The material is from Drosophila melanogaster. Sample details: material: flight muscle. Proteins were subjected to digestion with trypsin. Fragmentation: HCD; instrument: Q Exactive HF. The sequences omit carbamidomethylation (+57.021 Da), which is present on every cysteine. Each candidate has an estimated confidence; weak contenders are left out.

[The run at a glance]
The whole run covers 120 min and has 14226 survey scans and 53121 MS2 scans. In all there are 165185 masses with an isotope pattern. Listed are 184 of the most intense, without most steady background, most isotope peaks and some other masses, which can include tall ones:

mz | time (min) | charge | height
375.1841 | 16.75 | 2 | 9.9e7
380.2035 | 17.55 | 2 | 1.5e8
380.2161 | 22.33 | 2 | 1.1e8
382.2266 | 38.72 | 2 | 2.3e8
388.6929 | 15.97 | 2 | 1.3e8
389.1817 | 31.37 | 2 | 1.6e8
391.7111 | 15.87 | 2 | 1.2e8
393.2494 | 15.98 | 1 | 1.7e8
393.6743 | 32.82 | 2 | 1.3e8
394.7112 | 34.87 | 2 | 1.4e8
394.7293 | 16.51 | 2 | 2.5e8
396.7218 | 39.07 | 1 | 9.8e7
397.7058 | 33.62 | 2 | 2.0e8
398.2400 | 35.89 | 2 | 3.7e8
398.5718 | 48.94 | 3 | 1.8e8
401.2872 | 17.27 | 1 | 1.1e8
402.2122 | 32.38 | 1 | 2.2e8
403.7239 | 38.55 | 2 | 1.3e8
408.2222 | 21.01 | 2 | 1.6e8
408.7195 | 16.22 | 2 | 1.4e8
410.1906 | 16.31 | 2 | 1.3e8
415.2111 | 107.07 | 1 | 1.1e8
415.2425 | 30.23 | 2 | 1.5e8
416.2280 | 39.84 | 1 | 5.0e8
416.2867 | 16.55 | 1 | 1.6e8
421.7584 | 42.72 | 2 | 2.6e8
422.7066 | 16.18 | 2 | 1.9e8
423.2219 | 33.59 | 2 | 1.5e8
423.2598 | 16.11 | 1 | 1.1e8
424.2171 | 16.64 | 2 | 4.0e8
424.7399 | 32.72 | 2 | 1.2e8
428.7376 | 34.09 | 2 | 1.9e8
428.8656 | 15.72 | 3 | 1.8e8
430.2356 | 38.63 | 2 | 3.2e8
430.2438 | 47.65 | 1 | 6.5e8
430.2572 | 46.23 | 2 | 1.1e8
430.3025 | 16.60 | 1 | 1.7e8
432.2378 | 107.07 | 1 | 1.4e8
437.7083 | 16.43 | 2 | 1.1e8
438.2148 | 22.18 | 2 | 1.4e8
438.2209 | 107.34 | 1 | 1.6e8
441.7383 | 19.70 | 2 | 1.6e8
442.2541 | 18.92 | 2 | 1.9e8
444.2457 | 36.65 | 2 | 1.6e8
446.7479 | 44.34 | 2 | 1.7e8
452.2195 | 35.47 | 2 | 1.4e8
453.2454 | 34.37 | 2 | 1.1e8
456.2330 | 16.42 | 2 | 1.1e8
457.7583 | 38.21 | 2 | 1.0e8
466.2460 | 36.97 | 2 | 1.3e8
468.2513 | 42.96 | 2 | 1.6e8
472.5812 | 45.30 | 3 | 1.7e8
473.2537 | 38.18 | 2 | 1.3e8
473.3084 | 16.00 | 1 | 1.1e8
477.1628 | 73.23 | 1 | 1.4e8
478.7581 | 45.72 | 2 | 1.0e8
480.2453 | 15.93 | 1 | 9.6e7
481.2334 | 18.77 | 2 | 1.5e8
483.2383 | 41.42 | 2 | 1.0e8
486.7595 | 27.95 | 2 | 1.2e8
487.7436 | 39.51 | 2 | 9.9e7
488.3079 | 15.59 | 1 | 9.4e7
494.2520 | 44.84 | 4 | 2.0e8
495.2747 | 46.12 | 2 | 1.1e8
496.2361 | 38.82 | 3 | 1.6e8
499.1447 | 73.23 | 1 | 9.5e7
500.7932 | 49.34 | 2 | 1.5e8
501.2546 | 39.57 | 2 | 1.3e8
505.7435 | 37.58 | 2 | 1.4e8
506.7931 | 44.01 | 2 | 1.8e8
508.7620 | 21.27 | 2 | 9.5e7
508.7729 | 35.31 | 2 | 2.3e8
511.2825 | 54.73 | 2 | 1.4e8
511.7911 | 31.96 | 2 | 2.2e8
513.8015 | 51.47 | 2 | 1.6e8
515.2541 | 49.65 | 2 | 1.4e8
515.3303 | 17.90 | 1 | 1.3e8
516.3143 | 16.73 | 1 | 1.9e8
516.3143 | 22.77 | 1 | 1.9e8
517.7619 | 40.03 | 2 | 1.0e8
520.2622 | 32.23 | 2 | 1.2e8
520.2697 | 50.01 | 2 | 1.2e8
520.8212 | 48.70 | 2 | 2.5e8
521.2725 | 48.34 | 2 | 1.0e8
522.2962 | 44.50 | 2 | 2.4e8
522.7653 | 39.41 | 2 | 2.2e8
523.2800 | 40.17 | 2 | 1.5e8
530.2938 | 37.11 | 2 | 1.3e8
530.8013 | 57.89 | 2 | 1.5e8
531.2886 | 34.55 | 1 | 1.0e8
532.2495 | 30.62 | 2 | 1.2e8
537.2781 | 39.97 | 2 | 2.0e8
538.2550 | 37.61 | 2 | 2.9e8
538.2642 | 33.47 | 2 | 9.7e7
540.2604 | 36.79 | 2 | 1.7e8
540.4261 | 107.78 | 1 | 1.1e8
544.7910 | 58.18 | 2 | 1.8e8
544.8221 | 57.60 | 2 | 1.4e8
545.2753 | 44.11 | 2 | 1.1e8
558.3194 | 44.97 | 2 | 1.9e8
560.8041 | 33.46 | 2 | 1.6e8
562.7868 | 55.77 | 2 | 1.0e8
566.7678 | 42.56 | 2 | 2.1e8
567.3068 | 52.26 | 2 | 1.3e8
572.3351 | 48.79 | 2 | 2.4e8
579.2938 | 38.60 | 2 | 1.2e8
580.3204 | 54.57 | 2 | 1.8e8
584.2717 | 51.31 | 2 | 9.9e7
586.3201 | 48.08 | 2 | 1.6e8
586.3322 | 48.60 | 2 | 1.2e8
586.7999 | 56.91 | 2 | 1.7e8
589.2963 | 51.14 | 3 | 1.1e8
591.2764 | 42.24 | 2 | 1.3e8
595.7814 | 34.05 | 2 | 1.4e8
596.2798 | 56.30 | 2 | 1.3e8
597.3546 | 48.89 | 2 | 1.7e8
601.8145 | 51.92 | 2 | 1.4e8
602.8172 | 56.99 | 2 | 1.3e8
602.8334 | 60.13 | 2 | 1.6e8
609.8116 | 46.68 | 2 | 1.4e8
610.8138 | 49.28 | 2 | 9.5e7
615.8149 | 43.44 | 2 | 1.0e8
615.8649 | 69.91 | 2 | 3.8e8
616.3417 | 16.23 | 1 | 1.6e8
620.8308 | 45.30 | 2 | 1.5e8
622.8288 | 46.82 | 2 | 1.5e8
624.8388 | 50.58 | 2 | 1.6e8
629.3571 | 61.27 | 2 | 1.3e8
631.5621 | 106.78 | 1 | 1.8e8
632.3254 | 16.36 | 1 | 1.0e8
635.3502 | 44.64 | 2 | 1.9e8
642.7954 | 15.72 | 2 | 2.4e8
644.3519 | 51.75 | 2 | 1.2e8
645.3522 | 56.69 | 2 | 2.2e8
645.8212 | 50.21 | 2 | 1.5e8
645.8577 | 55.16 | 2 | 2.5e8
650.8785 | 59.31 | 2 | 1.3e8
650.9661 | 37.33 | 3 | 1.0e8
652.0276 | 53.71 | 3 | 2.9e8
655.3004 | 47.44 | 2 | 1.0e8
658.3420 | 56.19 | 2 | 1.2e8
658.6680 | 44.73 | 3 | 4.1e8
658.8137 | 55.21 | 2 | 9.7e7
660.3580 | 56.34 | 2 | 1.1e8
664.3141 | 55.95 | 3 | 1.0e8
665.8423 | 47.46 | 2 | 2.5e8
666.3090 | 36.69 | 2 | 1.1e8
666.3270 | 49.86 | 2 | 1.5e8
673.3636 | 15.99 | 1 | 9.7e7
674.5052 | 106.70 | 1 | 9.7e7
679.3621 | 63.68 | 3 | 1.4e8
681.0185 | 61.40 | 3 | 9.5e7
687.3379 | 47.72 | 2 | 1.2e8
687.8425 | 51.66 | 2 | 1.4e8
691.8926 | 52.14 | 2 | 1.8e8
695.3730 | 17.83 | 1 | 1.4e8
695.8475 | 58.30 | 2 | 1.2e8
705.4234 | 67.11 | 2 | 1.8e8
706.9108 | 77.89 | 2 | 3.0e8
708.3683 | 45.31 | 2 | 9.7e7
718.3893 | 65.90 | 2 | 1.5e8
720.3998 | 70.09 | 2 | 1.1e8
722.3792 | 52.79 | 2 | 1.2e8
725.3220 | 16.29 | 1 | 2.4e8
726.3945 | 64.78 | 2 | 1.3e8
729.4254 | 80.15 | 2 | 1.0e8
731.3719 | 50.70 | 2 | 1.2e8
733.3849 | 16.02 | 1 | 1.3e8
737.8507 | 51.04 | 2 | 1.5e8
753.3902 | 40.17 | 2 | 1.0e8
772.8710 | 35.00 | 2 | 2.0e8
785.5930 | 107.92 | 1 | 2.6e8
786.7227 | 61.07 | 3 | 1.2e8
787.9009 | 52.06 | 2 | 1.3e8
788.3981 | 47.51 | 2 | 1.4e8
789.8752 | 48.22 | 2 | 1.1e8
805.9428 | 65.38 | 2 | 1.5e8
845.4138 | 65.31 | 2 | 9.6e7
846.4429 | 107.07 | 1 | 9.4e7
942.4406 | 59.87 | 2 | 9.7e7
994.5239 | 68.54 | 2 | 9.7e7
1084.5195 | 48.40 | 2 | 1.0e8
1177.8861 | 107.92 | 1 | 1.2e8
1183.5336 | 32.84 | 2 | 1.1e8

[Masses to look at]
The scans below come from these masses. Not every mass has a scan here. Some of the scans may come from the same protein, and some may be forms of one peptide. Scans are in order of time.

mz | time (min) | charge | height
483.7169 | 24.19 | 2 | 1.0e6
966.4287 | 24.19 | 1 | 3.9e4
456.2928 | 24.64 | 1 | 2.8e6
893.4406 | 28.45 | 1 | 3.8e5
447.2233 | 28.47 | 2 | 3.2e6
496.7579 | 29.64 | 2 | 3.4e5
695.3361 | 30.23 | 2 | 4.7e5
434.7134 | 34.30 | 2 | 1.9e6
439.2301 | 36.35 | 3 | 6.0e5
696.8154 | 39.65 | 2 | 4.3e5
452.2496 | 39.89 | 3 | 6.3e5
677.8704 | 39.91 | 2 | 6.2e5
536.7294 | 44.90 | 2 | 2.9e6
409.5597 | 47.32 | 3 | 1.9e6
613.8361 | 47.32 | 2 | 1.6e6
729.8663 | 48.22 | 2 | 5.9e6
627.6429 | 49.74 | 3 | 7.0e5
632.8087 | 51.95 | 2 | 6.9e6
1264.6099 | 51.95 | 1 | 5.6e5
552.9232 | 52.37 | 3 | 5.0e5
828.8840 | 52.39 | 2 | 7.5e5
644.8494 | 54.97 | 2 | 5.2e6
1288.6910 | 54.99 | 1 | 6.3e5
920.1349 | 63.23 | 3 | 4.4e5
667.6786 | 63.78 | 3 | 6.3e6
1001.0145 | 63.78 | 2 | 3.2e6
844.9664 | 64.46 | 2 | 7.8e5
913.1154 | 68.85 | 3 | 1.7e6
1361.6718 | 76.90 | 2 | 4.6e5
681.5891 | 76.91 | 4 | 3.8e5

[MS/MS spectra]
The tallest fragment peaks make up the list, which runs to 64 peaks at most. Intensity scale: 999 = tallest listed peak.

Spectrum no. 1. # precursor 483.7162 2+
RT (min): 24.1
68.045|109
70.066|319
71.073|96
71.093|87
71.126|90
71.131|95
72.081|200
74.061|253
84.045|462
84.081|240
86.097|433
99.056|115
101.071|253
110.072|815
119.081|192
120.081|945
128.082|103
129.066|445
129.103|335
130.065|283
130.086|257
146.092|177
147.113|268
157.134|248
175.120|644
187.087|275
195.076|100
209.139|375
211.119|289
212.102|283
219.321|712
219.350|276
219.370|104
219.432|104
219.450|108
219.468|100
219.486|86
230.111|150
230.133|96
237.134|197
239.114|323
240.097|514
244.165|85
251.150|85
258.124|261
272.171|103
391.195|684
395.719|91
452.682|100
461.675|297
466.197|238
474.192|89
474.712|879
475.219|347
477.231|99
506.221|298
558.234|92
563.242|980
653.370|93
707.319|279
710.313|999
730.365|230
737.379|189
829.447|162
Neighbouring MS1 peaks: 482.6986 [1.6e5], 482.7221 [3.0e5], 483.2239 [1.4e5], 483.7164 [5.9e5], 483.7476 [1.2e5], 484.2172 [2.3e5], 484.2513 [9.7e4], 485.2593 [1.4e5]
Putative IDs: {"QQFGDSER": "secure, 99%"}
What each peak is:
- 84.045: Imm-E-H2O
- 101.071: a1
- 120.081: Imm-F
- 175.120: y1
- 239.114: b2-H2O
- 240.097: b2-NH3
- 391.195: y3
- 474.712: p-H2O++
- 506.221: y4
- 558.234: b5-H2O
- 563.242: y5
- 710.313: y6

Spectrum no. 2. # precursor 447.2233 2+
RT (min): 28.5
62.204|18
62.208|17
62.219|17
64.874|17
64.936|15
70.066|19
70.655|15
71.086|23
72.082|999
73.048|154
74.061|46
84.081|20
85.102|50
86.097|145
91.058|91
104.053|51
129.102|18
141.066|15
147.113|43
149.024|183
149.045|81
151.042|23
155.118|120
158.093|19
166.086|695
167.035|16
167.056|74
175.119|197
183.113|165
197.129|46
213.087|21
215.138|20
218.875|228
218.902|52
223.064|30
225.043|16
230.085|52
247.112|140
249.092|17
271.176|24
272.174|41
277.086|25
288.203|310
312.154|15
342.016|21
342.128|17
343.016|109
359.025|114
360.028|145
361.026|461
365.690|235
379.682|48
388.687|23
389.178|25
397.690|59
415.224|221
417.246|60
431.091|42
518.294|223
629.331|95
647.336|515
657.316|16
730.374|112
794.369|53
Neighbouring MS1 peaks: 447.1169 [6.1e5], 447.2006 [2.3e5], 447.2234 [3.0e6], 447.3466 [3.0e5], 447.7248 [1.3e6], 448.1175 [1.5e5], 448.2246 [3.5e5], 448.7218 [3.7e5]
Putative IDs: {"VM[Oxidation]ETEIR": "secure, 99%"}
What each peak is:
- 72.082: Imm-V
- 74.061: Imm-T
- 86.097: Imm-L/I
- 104.053: Imm-M
- 158.093: y1-NH3
- 175.119: y1
- 183.113: b2-CH4SO
- 247.112: b2
- 249.092: int(M[Oxidation]E-CO)
- 271.176: y2-NH3
- 277.086: int(M[Oxidation]E)
- 288.203: y2
- 312.154: b3-CH4SO
- 365.690: y6-CH4SO++
- 388.687: y6-H2O++
- 389.178: y6-NH3++
- 397.690: y6++
- 415.224: p-CH4SO++
- 417.246: y3
- 518.294: y4
- 629.331: y5-H2O
- 647.336: y5
- 730.374: y6-CH4SO
- 794.369: y6

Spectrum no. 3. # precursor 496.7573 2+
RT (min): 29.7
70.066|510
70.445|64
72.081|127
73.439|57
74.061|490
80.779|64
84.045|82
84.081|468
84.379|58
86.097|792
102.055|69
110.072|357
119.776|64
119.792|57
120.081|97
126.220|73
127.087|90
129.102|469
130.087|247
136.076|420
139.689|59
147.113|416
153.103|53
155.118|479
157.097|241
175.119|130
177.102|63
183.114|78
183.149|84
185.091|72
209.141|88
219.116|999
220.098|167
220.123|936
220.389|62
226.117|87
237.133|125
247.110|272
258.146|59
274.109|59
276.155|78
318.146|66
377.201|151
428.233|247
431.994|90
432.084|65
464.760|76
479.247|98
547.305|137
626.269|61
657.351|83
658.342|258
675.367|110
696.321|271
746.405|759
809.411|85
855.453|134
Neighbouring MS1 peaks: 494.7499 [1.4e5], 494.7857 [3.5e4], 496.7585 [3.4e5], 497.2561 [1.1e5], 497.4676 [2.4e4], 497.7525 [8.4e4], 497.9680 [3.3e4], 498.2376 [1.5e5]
Putative IDs: {"M[Oxidation]VAQGLTEK": "secure, 99%"}
What each peak is:
- 72.081: Imm-V
- 74.061: Imm-T
- 84.045: Imm-E-H2O
- 84.081: Imm-K-NH3
- 86.097: Imm-L/I
- 102.055: Imm-E
- 129.102: y1-H2O
- 130.087: y1-NH3
- 147.113: y1
- 183.114: b2-CH4SO
- 219.116: a2
- 237.133: y4-NH3++
- 247.110: b2
- 258.146: y2-H2O
- 276.155: y2
- 318.146: b3
- 377.201: y3
- 464.760: p-CH4SO++
- 547.305: y5
- 657.351: y6-H2O
- 658.342: y6-NH3
- 675.367: y6
- 746.405: y7

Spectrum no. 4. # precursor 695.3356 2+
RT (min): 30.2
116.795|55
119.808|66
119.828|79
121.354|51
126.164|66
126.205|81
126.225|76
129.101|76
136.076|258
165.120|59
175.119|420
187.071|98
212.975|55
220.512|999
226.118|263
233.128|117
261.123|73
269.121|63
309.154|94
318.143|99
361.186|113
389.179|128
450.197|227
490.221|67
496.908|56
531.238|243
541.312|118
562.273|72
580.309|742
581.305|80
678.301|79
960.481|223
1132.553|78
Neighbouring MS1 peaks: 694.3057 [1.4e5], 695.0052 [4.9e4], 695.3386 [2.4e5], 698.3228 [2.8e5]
Putative IDs: {"DAATASSSASPAPTR": "favoured, 65%", "something unlisted": "outside chance, 35%"}
What each peak is:
- 175.119: y1
- 187.071: b2
- 541.312: y5
- 960.481: y10
- 1132.553: y12

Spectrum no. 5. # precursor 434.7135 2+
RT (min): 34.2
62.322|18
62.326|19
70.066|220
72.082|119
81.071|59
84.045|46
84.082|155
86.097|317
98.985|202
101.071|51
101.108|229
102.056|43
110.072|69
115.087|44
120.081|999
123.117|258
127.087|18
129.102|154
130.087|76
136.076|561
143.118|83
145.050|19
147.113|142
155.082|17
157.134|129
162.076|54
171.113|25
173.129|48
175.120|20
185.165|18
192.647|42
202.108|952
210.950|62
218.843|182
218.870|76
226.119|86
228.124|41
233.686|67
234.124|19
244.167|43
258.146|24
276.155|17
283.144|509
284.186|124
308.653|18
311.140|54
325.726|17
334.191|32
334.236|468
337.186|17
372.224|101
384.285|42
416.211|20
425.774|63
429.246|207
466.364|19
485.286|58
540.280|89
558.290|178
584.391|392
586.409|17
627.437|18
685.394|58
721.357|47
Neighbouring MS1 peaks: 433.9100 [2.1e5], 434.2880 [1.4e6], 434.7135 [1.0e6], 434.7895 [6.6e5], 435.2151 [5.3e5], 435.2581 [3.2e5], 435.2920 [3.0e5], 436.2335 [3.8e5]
Putative IDs: {"FYEGPQK": "secure, 99%"}
What each peak is:
- 70.066: Imm-P
- 84.045: Imm-E-H2O
- 84.082: Imm-K-NH3
- 101.071: Imm-Q
- 101.108: Imm-K
- 102.056: Imm-E
- 120.081: Imm-F
- 129.102: y1-H2O
- 130.087: y1-NH3
- 136.076: Imm-Y
- 147.113: y1
- 258.146: y2-NH3
- 283.144: a2
- 311.140: b2
- 372.224: y3
- 429.246: y4
- 540.280: y5-H2O
- 558.290: y5
- 721.357: y6

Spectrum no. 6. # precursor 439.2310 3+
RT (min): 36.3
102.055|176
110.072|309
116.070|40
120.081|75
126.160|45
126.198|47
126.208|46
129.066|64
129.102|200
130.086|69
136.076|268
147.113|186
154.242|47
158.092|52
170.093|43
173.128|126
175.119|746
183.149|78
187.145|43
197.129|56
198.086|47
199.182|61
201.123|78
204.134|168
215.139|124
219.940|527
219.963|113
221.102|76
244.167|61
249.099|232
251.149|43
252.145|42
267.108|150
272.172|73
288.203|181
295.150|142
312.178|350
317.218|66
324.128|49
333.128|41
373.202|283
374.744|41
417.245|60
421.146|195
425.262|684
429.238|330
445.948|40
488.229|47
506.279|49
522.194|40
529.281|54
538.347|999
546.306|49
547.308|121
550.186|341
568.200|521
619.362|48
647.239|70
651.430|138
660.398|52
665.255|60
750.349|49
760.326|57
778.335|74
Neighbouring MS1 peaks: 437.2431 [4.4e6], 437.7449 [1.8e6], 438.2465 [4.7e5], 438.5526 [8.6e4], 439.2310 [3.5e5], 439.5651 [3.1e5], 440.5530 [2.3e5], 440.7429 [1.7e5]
Putative IDs: {"EHGDEPIIIHR": "secure, 99%"}
What each peak is:
- 102.055: a1
- 110.072: Imm-H
- 158.092: y1-NH3
- 175.119: y1
- 249.099: b2-H2O
- 251.149: int(IH)
- 267.108: b2
- 295.150: y2-NH3
- 312.178: y2
- 324.128: b3
- 333.128: b6++
- 374.744: y6++
- 421.146: b4-H2O
- 425.262: y3
- 538.347: y4
- 550.186: b5-H2O
- 568.200: b5
- 647.239: b6-H2O
- 651.430: y5
- 665.255: b6
- 760.326: b7-H2O
- 778.335: b7

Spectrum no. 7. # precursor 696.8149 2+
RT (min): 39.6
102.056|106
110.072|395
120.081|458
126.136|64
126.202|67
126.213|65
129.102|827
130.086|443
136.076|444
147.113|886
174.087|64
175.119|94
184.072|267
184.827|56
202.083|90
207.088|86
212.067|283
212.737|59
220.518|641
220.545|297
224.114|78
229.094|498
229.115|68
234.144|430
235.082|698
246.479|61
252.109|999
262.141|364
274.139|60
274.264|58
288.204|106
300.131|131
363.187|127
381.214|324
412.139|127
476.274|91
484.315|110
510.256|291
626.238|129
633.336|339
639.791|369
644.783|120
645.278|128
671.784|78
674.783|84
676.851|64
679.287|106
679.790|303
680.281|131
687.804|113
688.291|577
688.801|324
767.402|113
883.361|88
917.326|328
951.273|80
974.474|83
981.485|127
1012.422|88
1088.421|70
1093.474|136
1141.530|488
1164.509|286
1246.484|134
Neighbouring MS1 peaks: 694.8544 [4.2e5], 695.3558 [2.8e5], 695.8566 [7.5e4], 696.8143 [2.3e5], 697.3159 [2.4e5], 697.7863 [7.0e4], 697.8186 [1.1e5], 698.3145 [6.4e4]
Putative IDs: {"NHCDVASVEFSK": "secure, 99%"}
What each peak is:
- 102.056: Imm-E
- 110.072: Imm-H
- 120.081: Imm-F
- 129.102: y1-H2O
- 130.086: y1-NH3
- 147.113: y1
- 224.114: a2
- 234.144: y2
- 235.082: b2-NH3
- 252.109: b2
- 381.214: y3
- 412.139: b3
- 510.256: y4
- 626.238: b5
- 639.791: y11++
- 687.804: p-H2O++
- 688.291: p-NH3++
- 767.402: y7
- 883.361: b8
- 981.485: y9
- 1012.422: b9
- 1141.530: y10

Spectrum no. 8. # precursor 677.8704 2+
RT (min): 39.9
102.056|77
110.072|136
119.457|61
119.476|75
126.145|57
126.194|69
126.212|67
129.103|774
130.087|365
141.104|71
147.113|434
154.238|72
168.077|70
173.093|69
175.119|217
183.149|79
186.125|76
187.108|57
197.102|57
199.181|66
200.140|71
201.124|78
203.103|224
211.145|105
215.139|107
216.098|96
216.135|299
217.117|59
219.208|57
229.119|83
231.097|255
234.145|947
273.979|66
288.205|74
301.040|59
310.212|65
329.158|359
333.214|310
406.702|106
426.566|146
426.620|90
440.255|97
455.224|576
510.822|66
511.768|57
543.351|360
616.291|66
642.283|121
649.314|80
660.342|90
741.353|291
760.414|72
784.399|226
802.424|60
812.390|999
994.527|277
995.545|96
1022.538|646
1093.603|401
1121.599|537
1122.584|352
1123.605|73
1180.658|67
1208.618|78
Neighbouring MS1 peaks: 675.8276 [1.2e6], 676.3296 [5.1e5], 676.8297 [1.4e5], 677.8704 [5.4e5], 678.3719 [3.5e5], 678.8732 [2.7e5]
Putative IDs: {"GRDPSEVAPLVSK": "secure, 99%"}
What each peak is:
- 102.056: Imm-E
- 129.103: y1-H2O
- 130.087: y1-NH3
- 147.113: y1
- 183.149: int(PL-CO)
- 187.108: int(VS)
- 197.102: b2-NH3
- 201.124: int(EV-CO)
- 211.145: int(PL)
- 216.135: y2-H2O
- 217.117: y2-NH3
- 229.119: int(EV)
- 234.145: y2
- 310.212: int(PLV)
- 329.158: b3
- 333.214: y3
- 406.702: b8++
- 455.224: b9++
- 511.768: b10++
- 543.351: y5
- 642.283: b6
- 741.353: b7
- 784.399: a8
- 812.390: b8
- 994.527: a10
- 1022.538: b10
- 1093.603: a11
- 1121.599: b11
- 1123.605: y11-H2O
- 1208.618: b12

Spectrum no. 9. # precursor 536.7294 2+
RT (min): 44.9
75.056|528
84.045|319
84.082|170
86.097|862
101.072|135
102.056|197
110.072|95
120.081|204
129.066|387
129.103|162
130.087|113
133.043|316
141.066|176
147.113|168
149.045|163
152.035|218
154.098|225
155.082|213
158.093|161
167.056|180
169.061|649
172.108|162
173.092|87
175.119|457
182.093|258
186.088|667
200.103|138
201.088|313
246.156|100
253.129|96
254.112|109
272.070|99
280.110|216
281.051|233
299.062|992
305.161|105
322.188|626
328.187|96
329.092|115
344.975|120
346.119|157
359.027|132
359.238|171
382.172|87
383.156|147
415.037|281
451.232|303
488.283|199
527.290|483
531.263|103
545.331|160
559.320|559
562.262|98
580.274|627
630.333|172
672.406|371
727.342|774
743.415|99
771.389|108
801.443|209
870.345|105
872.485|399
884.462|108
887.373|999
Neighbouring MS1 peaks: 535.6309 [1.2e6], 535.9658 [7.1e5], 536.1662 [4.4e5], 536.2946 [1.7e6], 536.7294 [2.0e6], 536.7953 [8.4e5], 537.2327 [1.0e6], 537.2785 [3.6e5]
Putative IDs: {"GQCFEEFR": "secure, 99%"}
What each peak is:
- 84.045: Imm-E-H2O
- 101.072: Imm-Q
- 102.056: Imm-E
- 120.081: Imm-F
- 133.043: Imm-C(cam)
- 158.093: a2
- 169.061: b2-NH3
- 175.119: y1
- 186.088: b2
- 305.161: y2-NH3
- 322.188: y2
- 329.092: b3-NH3
- 346.119: b3
- 451.232: y3
- 562.262: y4-H2O
- 580.274: y4
- 727.342: y5
- 870.345: y6-NH3
- 887.373: y6
Likely interfering peptide: LDVLVNNAGR, charge 2, m/z 535.80; its peaks: b3 328.187, y5 531.263, y6 630.333, y7 743.415

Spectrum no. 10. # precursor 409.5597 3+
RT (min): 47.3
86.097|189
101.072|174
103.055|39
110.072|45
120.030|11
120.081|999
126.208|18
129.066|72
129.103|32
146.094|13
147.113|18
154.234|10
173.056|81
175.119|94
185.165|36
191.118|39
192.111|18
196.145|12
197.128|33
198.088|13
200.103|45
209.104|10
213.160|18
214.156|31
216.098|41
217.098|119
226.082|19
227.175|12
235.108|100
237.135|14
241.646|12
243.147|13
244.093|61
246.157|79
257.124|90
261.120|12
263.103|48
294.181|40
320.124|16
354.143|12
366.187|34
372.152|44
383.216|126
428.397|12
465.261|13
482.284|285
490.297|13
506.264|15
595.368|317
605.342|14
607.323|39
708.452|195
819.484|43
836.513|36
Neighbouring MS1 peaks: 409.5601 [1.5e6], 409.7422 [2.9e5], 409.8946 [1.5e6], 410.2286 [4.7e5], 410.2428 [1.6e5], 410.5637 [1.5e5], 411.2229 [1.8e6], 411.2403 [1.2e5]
Putative IDs: {"FDGAQIIVHAR": "secure, 99%"}
What each peak is:
- 86.097: Imm-L/I
- 101.072: Imm-Q
- 110.072: Imm-H
- 120.081: Imm-F
- 129.066: int(GA)
- 173.056: int(DG)
- 175.119: y1
- 185.165: int(IV-CO)
- 192.111: y3++
- 200.103: int(AQ)
- 209.104: int(HA)
- 213.160: int(IV)
- 227.175: int(II)
- 235.108: a2
- 237.135: int(VH)
- 241.646: y4++
- 244.093: int(DGA)
- 246.157: y2
- 257.124: int(GAQ)
- 263.103: b2
- 320.124: b3
- 366.187: y3-NH3
- 372.152: int(DGAQ)
- 383.216: y3
- 465.261: y4-NH3
- 482.284: y4
- 595.368: y5
- 708.452: y6
- 819.484: y7-NH3
- 836.513: y7

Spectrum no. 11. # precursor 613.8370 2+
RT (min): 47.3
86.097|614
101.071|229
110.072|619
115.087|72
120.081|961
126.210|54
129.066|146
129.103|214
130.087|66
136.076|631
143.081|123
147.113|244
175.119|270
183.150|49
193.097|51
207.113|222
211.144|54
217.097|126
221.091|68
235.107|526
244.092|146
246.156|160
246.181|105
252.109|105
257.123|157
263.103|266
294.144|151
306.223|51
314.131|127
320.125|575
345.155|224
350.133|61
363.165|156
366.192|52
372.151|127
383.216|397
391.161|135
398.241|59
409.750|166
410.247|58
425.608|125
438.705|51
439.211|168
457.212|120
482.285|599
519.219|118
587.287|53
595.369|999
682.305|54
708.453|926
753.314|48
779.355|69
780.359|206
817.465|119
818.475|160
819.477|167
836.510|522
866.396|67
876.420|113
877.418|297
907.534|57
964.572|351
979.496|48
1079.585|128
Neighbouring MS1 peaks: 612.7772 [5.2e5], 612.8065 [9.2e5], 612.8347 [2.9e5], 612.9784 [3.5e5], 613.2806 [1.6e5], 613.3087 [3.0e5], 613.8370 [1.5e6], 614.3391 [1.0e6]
The same neutral mass as scan 10, at another charge and at about the same time. The peaks in common include that scan's b3, y1, y2, y3, y4, y5, y6 and y7.
Putative IDs: {"FDGAQIIVHAR": "secure, 99%"}
What each peak is:
- 86.097: Imm-L/I
- 101.071: Imm-Q
- 110.072: Imm-H
- 120.081: Imm-F
- 129.066: int(GA)
- 175.119: y1
- 235.107: a2
- 244.092: int(DGA)
- 246.156: y2
- 257.123: int(GAQ)
- 263.103: b2
- 320.125: b3
- 363.165: a4
- 366.192: y3-NH3
- 372.151: int(DGAQ)
- 383.216: y3
- 391.161: b4
- 410.247: y7-NH3++
- 482.285: y4
- 519.219: b5
- 595.369: y5
- 708.453: y6
- 819.477: y7-NH3
- 836.510: y7
- 964.572: y9
- 1079.585: y10

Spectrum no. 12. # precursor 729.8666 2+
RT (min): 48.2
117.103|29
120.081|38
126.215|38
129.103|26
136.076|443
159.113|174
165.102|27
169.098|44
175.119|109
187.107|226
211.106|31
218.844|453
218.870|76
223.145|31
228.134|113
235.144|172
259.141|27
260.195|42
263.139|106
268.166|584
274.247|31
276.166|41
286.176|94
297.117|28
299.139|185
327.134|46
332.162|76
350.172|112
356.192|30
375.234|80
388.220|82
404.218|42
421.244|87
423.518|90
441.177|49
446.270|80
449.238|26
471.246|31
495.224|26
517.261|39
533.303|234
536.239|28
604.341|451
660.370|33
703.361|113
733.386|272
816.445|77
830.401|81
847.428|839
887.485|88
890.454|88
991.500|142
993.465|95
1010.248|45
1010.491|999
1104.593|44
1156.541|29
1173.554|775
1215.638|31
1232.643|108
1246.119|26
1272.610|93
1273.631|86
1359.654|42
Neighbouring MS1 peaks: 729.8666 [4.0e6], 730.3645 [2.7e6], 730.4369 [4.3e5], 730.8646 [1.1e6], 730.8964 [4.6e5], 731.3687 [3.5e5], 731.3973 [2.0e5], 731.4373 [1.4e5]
Putative IDs: {"VSVYYNEASAVTR": "secure, 99%"}
What each peak is:
- 136.076: Imm-Y
- 159.113: a2
- 169.098: b2-H2O
- 175.119: y1
- 187.107: b2
- 235.144: int(VY-CO)
- 259.141: y2-NH3
- 263.139: int(VY)
- 268.166: b3-H2O
- 276.166: y2
- 286.176: b3
- 299.139: int(YY-CO)
- 327.134: int(YY)
- 332.162: int(SVY-H2O)
- 350.172: int(SVY)
- 375.234: y3
- 421.244: a4
- 441.177: int(YYN)
- 446.270: y4
- 449.238: b4
- 533.303: y5
- 604.341: y6
- 733.386: y7
- 830.401: y8-NH3
- 847.428: y8
- 993.465: y9-NH3
- 1010.491: y9
- 1173.554: y10
- 1272.610: y11
- 1359.654: y12
Likely interfering peptide: EAGGGSLAISVEGPSK, charge 2, m/z 729.88; its peaks: y4 388.220, y5 517.261, y7 703.361, y8 816.445, y9 887.485

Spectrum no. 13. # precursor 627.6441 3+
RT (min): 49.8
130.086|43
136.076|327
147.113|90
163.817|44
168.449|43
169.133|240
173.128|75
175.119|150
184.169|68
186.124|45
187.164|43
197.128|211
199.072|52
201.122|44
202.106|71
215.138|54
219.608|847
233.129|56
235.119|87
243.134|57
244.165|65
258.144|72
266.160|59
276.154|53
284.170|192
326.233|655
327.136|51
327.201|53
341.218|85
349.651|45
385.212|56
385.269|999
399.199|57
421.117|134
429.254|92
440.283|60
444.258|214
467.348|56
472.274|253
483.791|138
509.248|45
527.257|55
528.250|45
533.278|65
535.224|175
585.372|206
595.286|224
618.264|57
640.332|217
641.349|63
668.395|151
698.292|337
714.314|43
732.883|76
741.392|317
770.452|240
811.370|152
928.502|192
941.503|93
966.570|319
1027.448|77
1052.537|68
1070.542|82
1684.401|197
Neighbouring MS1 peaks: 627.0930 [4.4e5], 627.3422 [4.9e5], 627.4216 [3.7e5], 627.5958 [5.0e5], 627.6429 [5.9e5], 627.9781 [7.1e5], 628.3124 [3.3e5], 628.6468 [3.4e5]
Putative IDs: none found

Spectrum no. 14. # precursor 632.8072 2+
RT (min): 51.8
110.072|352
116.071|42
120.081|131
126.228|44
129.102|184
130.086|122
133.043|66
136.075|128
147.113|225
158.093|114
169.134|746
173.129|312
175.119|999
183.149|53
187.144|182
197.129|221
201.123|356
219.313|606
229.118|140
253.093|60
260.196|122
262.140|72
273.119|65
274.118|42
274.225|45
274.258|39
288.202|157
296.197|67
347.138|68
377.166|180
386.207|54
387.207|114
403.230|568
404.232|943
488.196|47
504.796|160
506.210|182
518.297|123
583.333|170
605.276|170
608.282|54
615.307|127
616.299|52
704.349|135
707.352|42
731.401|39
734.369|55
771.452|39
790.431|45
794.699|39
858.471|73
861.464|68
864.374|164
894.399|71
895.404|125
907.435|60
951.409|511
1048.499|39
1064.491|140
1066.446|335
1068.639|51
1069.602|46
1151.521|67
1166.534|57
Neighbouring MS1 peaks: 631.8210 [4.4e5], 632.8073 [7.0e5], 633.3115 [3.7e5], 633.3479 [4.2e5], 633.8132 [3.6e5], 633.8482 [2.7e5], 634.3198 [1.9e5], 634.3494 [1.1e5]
Putative IDs: {"LSISCVVEDDK": "secure, 99%"}
What each peak is:
- 129.102: y1-H2O
- 130.086: y1-NH3
- 133.043: Imm-C(cam)
- 147.113: y1
- 173.129: a2
- 201.123: b2
- 262.140: y2
- 296.197: b3-H2O
- 347.138: int(SCV)
- 377.166: y3
- 488.196: y4-H2O
- 506.210: y4
- 605.276: y5
- 704.349: y6
- 864.374: y7
- 951.409: y8
- 1064.491: y9
- 1151.521: y10

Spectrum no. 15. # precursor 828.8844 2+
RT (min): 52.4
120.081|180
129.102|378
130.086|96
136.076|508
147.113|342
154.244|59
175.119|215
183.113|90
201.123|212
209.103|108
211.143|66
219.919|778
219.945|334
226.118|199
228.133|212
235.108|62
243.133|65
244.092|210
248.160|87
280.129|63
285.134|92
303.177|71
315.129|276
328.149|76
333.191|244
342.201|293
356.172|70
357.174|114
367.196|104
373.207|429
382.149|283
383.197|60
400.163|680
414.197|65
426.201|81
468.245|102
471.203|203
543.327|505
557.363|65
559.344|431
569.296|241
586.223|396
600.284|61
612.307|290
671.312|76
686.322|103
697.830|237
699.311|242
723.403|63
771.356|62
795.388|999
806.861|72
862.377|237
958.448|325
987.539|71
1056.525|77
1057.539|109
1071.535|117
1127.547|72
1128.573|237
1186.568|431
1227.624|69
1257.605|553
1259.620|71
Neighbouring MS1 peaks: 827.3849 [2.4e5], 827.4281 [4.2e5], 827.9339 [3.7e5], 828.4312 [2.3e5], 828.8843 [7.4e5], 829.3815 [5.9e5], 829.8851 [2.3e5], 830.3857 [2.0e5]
Putative IDs: {"DFHADLYPETTGYK": "secure, 99%"}
What each peak is:
- 120.081: Imm-F
- 129.102: y1-H2O
- 130.086: y1-NH3
- 136.076: Imm-Y
- 147.113: y1
- 209.103: int(HA)
- 235.108: a2
- 285.134: int(FH)
- 328.149: int(PET)
- 356.172: int(FHA)
- 367.196: y3
- 382.149: b3-H2O
- 400.163: b3
- 468.245: y4
- 471.203: b4
- 569.296: y5
- 586.223: b5
- 671.312: a6
- 697.830: y12++
- 699.311: b6
- 771.356: y13++
- 795.388: y7
- 862.377: b7
- 958.448: y8
- 1071.535: y9
- 1186.568: y10
- 1257.605: y11

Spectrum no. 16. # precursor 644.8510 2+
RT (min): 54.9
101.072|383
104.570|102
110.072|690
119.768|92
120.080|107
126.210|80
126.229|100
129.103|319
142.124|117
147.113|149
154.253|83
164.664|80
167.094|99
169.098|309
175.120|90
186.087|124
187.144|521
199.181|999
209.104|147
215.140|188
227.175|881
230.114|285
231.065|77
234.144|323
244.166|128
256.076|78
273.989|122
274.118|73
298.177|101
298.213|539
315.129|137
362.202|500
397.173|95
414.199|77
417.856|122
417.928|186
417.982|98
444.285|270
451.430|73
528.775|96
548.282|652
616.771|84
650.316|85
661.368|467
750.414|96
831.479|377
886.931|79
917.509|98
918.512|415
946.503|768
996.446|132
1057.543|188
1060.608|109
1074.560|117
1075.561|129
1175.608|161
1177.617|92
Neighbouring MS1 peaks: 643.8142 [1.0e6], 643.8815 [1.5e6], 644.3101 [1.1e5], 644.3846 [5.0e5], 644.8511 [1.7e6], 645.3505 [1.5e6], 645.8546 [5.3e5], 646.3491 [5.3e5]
Putative IDs: {"ITQDGLLWGASK": "secure, 99%"}
What each peak is:
- 101.072: Imm-Q
- 129.103: y1-H2O
- 147.113: y1
- 187.144: a2
- 215.140: b2
- 234.144: y2
- 362.202: y4
- 414.199: int(QDGL)
- 528.775: y10-H2O++
- 548.282: y5
- 661.368: y6
- 831.479: y8
- 946.503: y9
- 1057.543: y10-NH3
- 1074.560: y10
- 1075.561: y10 iso1
- 1175.608: y11

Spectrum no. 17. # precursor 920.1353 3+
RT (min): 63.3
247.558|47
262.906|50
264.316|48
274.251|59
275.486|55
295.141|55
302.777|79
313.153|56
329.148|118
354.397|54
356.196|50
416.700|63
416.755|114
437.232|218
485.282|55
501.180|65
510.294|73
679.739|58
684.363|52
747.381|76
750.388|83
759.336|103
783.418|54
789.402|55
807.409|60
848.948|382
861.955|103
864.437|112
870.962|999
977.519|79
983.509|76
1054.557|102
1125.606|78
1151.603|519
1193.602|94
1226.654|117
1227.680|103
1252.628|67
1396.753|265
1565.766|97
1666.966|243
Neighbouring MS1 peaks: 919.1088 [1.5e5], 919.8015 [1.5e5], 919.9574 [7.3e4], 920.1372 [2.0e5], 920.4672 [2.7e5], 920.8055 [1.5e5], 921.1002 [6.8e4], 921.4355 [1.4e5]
Putative IDs: {"IWHIEAGGLSEPTNTPAGELTAHLDK with an M+1 precursor": "probable, 85%", "something unlisted": "outside chance, 15%"}
What each peak is:
- 295.141: int(PTN-H2O)
- 313.153: int(PTN)
- 437.232: b3
- 684.363: y6
- 750.388: b6
- 789.402: b7-H2O
- 807.409: b7
- 864.437: b8
- 977.519: b9
- 983.509: y9
- 1054.557: y10
- 1151.603: y11
- 1193.602: b11

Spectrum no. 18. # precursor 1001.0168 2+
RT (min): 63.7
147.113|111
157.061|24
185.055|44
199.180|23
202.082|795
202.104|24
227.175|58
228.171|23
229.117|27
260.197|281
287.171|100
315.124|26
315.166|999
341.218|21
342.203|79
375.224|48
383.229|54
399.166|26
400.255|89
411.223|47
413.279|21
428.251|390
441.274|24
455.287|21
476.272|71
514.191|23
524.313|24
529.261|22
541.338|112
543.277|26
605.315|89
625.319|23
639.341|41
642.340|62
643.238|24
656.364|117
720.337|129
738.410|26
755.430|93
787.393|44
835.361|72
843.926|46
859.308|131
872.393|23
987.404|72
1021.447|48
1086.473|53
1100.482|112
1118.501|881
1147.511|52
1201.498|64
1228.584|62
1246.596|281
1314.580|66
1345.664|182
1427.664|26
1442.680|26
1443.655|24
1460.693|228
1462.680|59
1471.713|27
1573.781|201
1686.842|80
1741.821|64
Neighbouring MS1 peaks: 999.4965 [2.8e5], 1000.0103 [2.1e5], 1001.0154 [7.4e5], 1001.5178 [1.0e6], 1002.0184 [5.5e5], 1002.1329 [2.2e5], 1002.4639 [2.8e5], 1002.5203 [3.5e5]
Putative IDs: {"SNIILDVKPWDDETDLK": "secure, 99%"}
What each peak is:
- 147.113: y1
- 185.055: b2-NH3
- 199.180: int(II-CO)
- 202.082: b2
- 227.175: int(II)
- 228.171: int(VK)
- 229.117: int(LD)
- 260.197: y2
- 287.171: a3
- 315.166: b3
- 341.218: int(NII)
- 342.203: int(ILD)
- 375.224: y3
- 399.166: int(PWD)
- 400.255: a4
- 411.223: b4-NH3
- 428.251: b4
- 441.274: int(ILDV)
- 455.287: int(IILD)
- 476.272: y4
- 514.191: int(PWDD)
- 524.313: b5-NH3
- 541.338: b5
- 605.315: y5
- 639.341: b6-NH3
- 643.238: int(PWDDE)
- 656.364: b6
- 720.337: y6
- 738.410: b7-NH3
- 755.430: b7
- 787.393: y13++
- 835.361: y7
- 843.926: y14++
- 1021.447: y8
- 1100.482: y9-H2O
- 1118.501: y9
- 1228.584: y10-H2O
- 1246.596: y10
- 1345.664: y11
- 1442.680: y12-H2O
- 1443.655: y12-NH3
- 1460.693: y12
- 1573.781: y13
- 1741.821: b15

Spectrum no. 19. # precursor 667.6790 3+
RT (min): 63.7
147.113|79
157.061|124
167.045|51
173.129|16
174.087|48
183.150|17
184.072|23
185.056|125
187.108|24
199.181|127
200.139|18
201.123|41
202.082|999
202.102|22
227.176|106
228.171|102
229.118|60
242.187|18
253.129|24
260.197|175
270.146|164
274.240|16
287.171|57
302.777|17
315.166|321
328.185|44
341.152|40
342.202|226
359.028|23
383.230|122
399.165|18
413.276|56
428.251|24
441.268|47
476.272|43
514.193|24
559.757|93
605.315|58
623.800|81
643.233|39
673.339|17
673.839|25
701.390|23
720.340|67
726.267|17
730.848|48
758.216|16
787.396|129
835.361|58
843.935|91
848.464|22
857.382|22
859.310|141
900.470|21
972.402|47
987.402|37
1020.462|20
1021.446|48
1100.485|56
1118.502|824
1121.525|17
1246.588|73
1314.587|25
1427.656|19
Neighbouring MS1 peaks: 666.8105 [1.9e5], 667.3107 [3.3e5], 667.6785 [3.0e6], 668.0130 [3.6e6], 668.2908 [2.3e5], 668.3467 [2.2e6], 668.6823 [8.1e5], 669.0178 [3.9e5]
Same neutral mass as scan 18, at another charge and at about the same time. The peaks in common include that scan's y5, y6, y7, y8, y9, y10, y13++ and y14++.
Putative IDs: {"SNIILDVKPWDDETDLK": "secure, 99%"}
What each peak is:
- 147.113: y1
- 174.087: a2
- 184.072: b2-H2O
- 185.056: b2-NH3
- 199.181: int(II-CO)
- 201.123: int(LD-CO)
- 202.082: b2
- 227.176: int(II)
- 228.171: int(VK)
- 229.118: int(LD)
- 242.187: y2-H2O
- 260.197: y2
- 287.171: a3
- 315.166: b3
- 328.185: int(LDV)
- 342.202: int(ILD)
- 399.165: int(PWD)
- 428.251: b4
- 441.268: int(ILDV)
- 476.272: y4
- 514.193: int(PWDD)
- 559.757: y9++
- 605.315: y5
- 623.800: y10++
- 643.233: int(PWDDE)
- 673.339: y11++
- 673.839: y11++ iso1
- 720.340: y6
- 730.848: y12++
- 787.396: y13++
- 835.361: y7
- 843.935: y14++
- 900.470: y15++
- 1021.446: y8
- 1100.485: y9-H2O
- 1118.502: y9
- 1246.588: y10

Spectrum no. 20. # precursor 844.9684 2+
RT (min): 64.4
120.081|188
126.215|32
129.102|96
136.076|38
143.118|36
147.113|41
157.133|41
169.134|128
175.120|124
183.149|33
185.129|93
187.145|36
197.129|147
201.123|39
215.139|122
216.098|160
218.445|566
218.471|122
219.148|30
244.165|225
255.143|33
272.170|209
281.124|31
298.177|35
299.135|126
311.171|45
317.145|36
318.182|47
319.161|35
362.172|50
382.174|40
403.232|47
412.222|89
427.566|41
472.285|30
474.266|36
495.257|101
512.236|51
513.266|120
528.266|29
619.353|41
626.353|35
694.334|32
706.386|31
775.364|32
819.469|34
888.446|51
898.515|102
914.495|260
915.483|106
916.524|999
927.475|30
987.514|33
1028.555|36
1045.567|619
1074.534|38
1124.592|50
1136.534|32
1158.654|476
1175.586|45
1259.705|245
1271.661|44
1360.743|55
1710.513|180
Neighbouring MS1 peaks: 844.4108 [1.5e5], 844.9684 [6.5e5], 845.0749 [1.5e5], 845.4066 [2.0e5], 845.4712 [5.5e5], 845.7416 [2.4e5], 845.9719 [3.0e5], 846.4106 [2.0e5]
Putative IDs: {"LTNTTIEPLSFTVPR": "secure, 99%"}
What each peak is:
- 120.081: Imm-F
- 175.120: y1
- 187.145: a2
- 197.129: b2-H2O
- 201.123: int(LS)
- 215.139: b2
- 216.098: int(TN)
- 255.143: y2-NH3
- 272.170: y2
- 298.177: int(PLS)
- 299.135: int(TNT-H2O)
- 311.171: b3-H2O
- 317.145: int(TNT)
- 412.222: b4-H2O
- 472.285: y4
- 513.266: b5-H2O
- 619.353: y5
- 626.353: b6-H2O
- 706.386: y6
- 819.469: y7
- 898.515: y8-H2O
- 916.524: y8
- 1028.555: y9-NH3
- 1045.567: y9
- 1158.654: y10
- 1259.705: y11
- 1360.743: y12

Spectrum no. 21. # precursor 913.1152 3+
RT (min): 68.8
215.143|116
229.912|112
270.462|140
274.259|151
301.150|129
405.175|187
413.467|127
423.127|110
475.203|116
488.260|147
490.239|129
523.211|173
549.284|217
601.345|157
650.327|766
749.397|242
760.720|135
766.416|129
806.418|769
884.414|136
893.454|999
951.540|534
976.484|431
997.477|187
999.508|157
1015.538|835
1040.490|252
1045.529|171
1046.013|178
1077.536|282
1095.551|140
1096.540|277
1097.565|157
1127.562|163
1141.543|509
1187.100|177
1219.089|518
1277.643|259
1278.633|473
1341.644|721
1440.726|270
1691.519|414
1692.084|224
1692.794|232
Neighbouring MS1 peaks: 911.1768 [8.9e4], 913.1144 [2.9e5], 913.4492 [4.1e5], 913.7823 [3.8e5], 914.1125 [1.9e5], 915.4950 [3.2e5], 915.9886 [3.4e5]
Putative IDs: {"VSNPSYGDLNHLVSLTM[Oxidation]SGVTTCLR": "probable, 90%"}
What each peak is:
- 301.150: b3
- 405.175: int(PSYG)
- 549.284: y4
- 650.327: y5
- 749.397: y6
- 806.418: y7
- 893.454: y8
- 976.484: y9-CH4SO
- 1040.490: y9
- 1045.529: y19++
- 1077.536: y10-CH4SO
- 1141.543: y10
- 1187.100: y22-CH4SO++
- 1219.089: y22++
- 1341.644: y12
- 1440.726: y13

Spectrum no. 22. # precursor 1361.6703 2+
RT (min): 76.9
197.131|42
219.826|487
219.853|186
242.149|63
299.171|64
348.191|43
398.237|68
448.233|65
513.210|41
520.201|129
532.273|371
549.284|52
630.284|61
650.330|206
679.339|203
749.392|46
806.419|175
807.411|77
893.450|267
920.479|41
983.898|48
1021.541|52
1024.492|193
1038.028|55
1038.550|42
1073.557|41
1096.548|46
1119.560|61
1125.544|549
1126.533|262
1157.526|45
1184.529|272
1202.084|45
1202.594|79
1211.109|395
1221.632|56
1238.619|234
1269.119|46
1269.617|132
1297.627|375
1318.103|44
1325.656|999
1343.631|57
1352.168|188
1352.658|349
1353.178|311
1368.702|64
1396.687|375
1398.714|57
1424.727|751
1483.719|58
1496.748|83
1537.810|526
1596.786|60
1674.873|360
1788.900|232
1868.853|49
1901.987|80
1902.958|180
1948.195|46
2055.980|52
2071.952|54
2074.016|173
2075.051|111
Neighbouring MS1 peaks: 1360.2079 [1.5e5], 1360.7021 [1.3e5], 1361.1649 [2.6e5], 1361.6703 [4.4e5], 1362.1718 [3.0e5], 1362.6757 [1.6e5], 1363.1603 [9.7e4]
Putative IDs: {"VSNPSYGDLNHLVSLTMSGVTTCLR with an M+1 precursor": "secure, 99%"}
What each peak is:
- 448.233: y3
- 520.201: int(PSYGD)
- 549.284: y4
- 630.284: b6-H2O
- 650.330: y5
- 749.392: y6
- 806.419: y7
- 893.450: y8
- 1024.492: y9
- 1125.544: y10
- 1184.529: b11
- 1202.084: y22-H2O++
- 1202.594: y22-NH3++
- 1211.109: y22++
- 1238.619: y11
- 1269.617: a12
- 1297.627: b12
- 1325.656: y12
- 1352.168: p-H2O++
- 1352.658: p-NH3++
- 1396.687: b13
- 1424.727: y13
- 1483.719: b14
- 1537.810: y14
- 1596.786: b15
- 1674.873: y15
- 1788.900: y16
- 1901.987: y17
- 2074.016: y19

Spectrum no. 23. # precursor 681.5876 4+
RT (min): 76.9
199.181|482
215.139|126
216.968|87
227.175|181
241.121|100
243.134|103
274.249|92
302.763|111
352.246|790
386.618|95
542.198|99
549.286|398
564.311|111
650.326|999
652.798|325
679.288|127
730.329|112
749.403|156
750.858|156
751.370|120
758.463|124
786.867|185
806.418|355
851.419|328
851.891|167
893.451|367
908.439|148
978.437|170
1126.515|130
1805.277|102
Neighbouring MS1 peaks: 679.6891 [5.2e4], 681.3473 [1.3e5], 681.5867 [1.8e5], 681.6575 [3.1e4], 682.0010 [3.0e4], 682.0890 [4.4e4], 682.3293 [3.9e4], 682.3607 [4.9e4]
Putative IDs: {"VSNPSYGDLN[Deamidated]HLVSLTMSGVTTCLR with an M+1 precursor": "outside chance, 25%", "VSN[Deamidated]PSYGDLNHLVSLTMSGVTTCLR with an M+1 precursor": "outside chance, 25%", "VSNPSYGDLNHLVSLTMSGVTTCLR with an M+2 precursor": "outside chance, 5%", "something unlisted": "uncertain, 45%"}
The extra dalton could be deamidation or an isotope peak.
What each peak is for the leading candidate:
- 549.286: y4
- 650.326: y5
- 749.403: y6
- 806.418: y7
- 893.451: y8

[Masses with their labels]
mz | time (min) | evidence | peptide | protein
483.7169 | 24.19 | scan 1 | QQFGDSER | Coactosin-like protein (Q8MQZ6)
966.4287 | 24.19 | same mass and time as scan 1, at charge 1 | QQFGDSER | Coactosin-like protein (Q8MQZ6)
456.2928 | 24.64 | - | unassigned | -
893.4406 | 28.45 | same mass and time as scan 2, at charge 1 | VM[Oxidation]ETEIR | eEF1delta
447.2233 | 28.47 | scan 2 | VM[Oxidation]ETEIR | eEF1delta
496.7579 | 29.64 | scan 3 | M[Oxidation]VAQGLTEK | ATP-binding cassette sub-family F member 2 (Q9VXR5)
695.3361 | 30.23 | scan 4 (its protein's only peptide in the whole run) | DAATASSSASPAPTR (uncertain) | Piezo, if the peptide is right (rests on one peptide)
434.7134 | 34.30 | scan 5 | FYEGPQK | eEF1delta
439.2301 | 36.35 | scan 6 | EHGDEPIIIHR | pod1
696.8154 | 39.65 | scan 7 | NHCDVASVEFSK | pod1
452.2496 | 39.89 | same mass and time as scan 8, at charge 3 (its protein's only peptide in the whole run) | GRDPSEVAPLVSK | sut1 (rests on one peptide)
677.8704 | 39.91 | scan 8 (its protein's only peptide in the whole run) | GRDPSEVAPLVSK | sut1 (rests on one peptide)
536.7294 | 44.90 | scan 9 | GQCFEEFR | Coactosin-like protein (Q8MQZ6)
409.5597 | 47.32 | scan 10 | FDGAQIIVHAR | Coactosin-like protein (Q8MQZ6)
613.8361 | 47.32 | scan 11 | FDGAQIIVHAR | Coactosin-like protein (Q8MQZ6)
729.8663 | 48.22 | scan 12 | VSVYYNEASAVTR | betaTub60D
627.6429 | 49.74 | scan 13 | unassigned | -
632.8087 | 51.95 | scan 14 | LSISCVVEDDK | eEF1delta
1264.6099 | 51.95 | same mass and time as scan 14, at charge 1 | LSISCVVEDDK | eEF1delta
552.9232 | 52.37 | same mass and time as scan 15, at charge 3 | DFHADLYPETTGYK | pod1
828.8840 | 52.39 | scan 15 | DFHADLYPETTGYK | pod1
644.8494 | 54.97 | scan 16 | ITQDGLLWGASK | eEF1delta
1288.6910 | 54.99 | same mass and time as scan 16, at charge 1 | ITQDGLLWGASK | eEF1delta
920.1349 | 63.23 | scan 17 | IWHIEAGGLSEPTNTPAGELTAHLDK with an M+1 precursor | pod1
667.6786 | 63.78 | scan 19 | SNIILDVKPWDDETDLK | eEF1delta
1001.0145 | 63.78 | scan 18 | SNIILDVKPWDDETDLK | eEF1delta
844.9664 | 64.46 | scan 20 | LTNTTIEPLSFTVPR | pod1
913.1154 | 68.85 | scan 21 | VSNPSYGDLNHLVSLTM[Oxidation]SGVTTCLR | betaTub60D
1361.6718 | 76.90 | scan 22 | VSNPSYGDLNHLVSLTMSGVTTCLR with an M+1 precursor | betaTub60D
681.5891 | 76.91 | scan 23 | VSNPSYGDLN[Deamidated]HLVSLTMSGVTTCLR with an M+1 precursor (only a guess) | betaTub60D, if the peptide is right

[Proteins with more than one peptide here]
- Scans 1, 9, 10 and 11: 3 peptides of Coactosin-like protein (CG6891, Q8MQZ6). These scans cover residues 156-182 of its 269 residues.
- Scans 2, 5, 14, 16, 18 and 19: 5 peptides of Probable elongation factor 1-delta (eEF1delta, Q9VL18). These scans cover residues 23-29, 171-194, 196-207 and 218-228 of its 256 residues.
- Scans 6, 7, 15, 17 and 20: 5 peptides of Coronin (pod1, D6W4T8). These scans cover residues 355-368, 395-405, 910-935, 1126-1137 and 1141-1155 of its 1266 residues.
- Scans 12, 21 and 22: 2 peptides of Tubulin beta-3 chain (betaTub60D, P08841). These scans cover residues 47-59 and 223-247 of its 454 residues. Scan 23 may belong here too.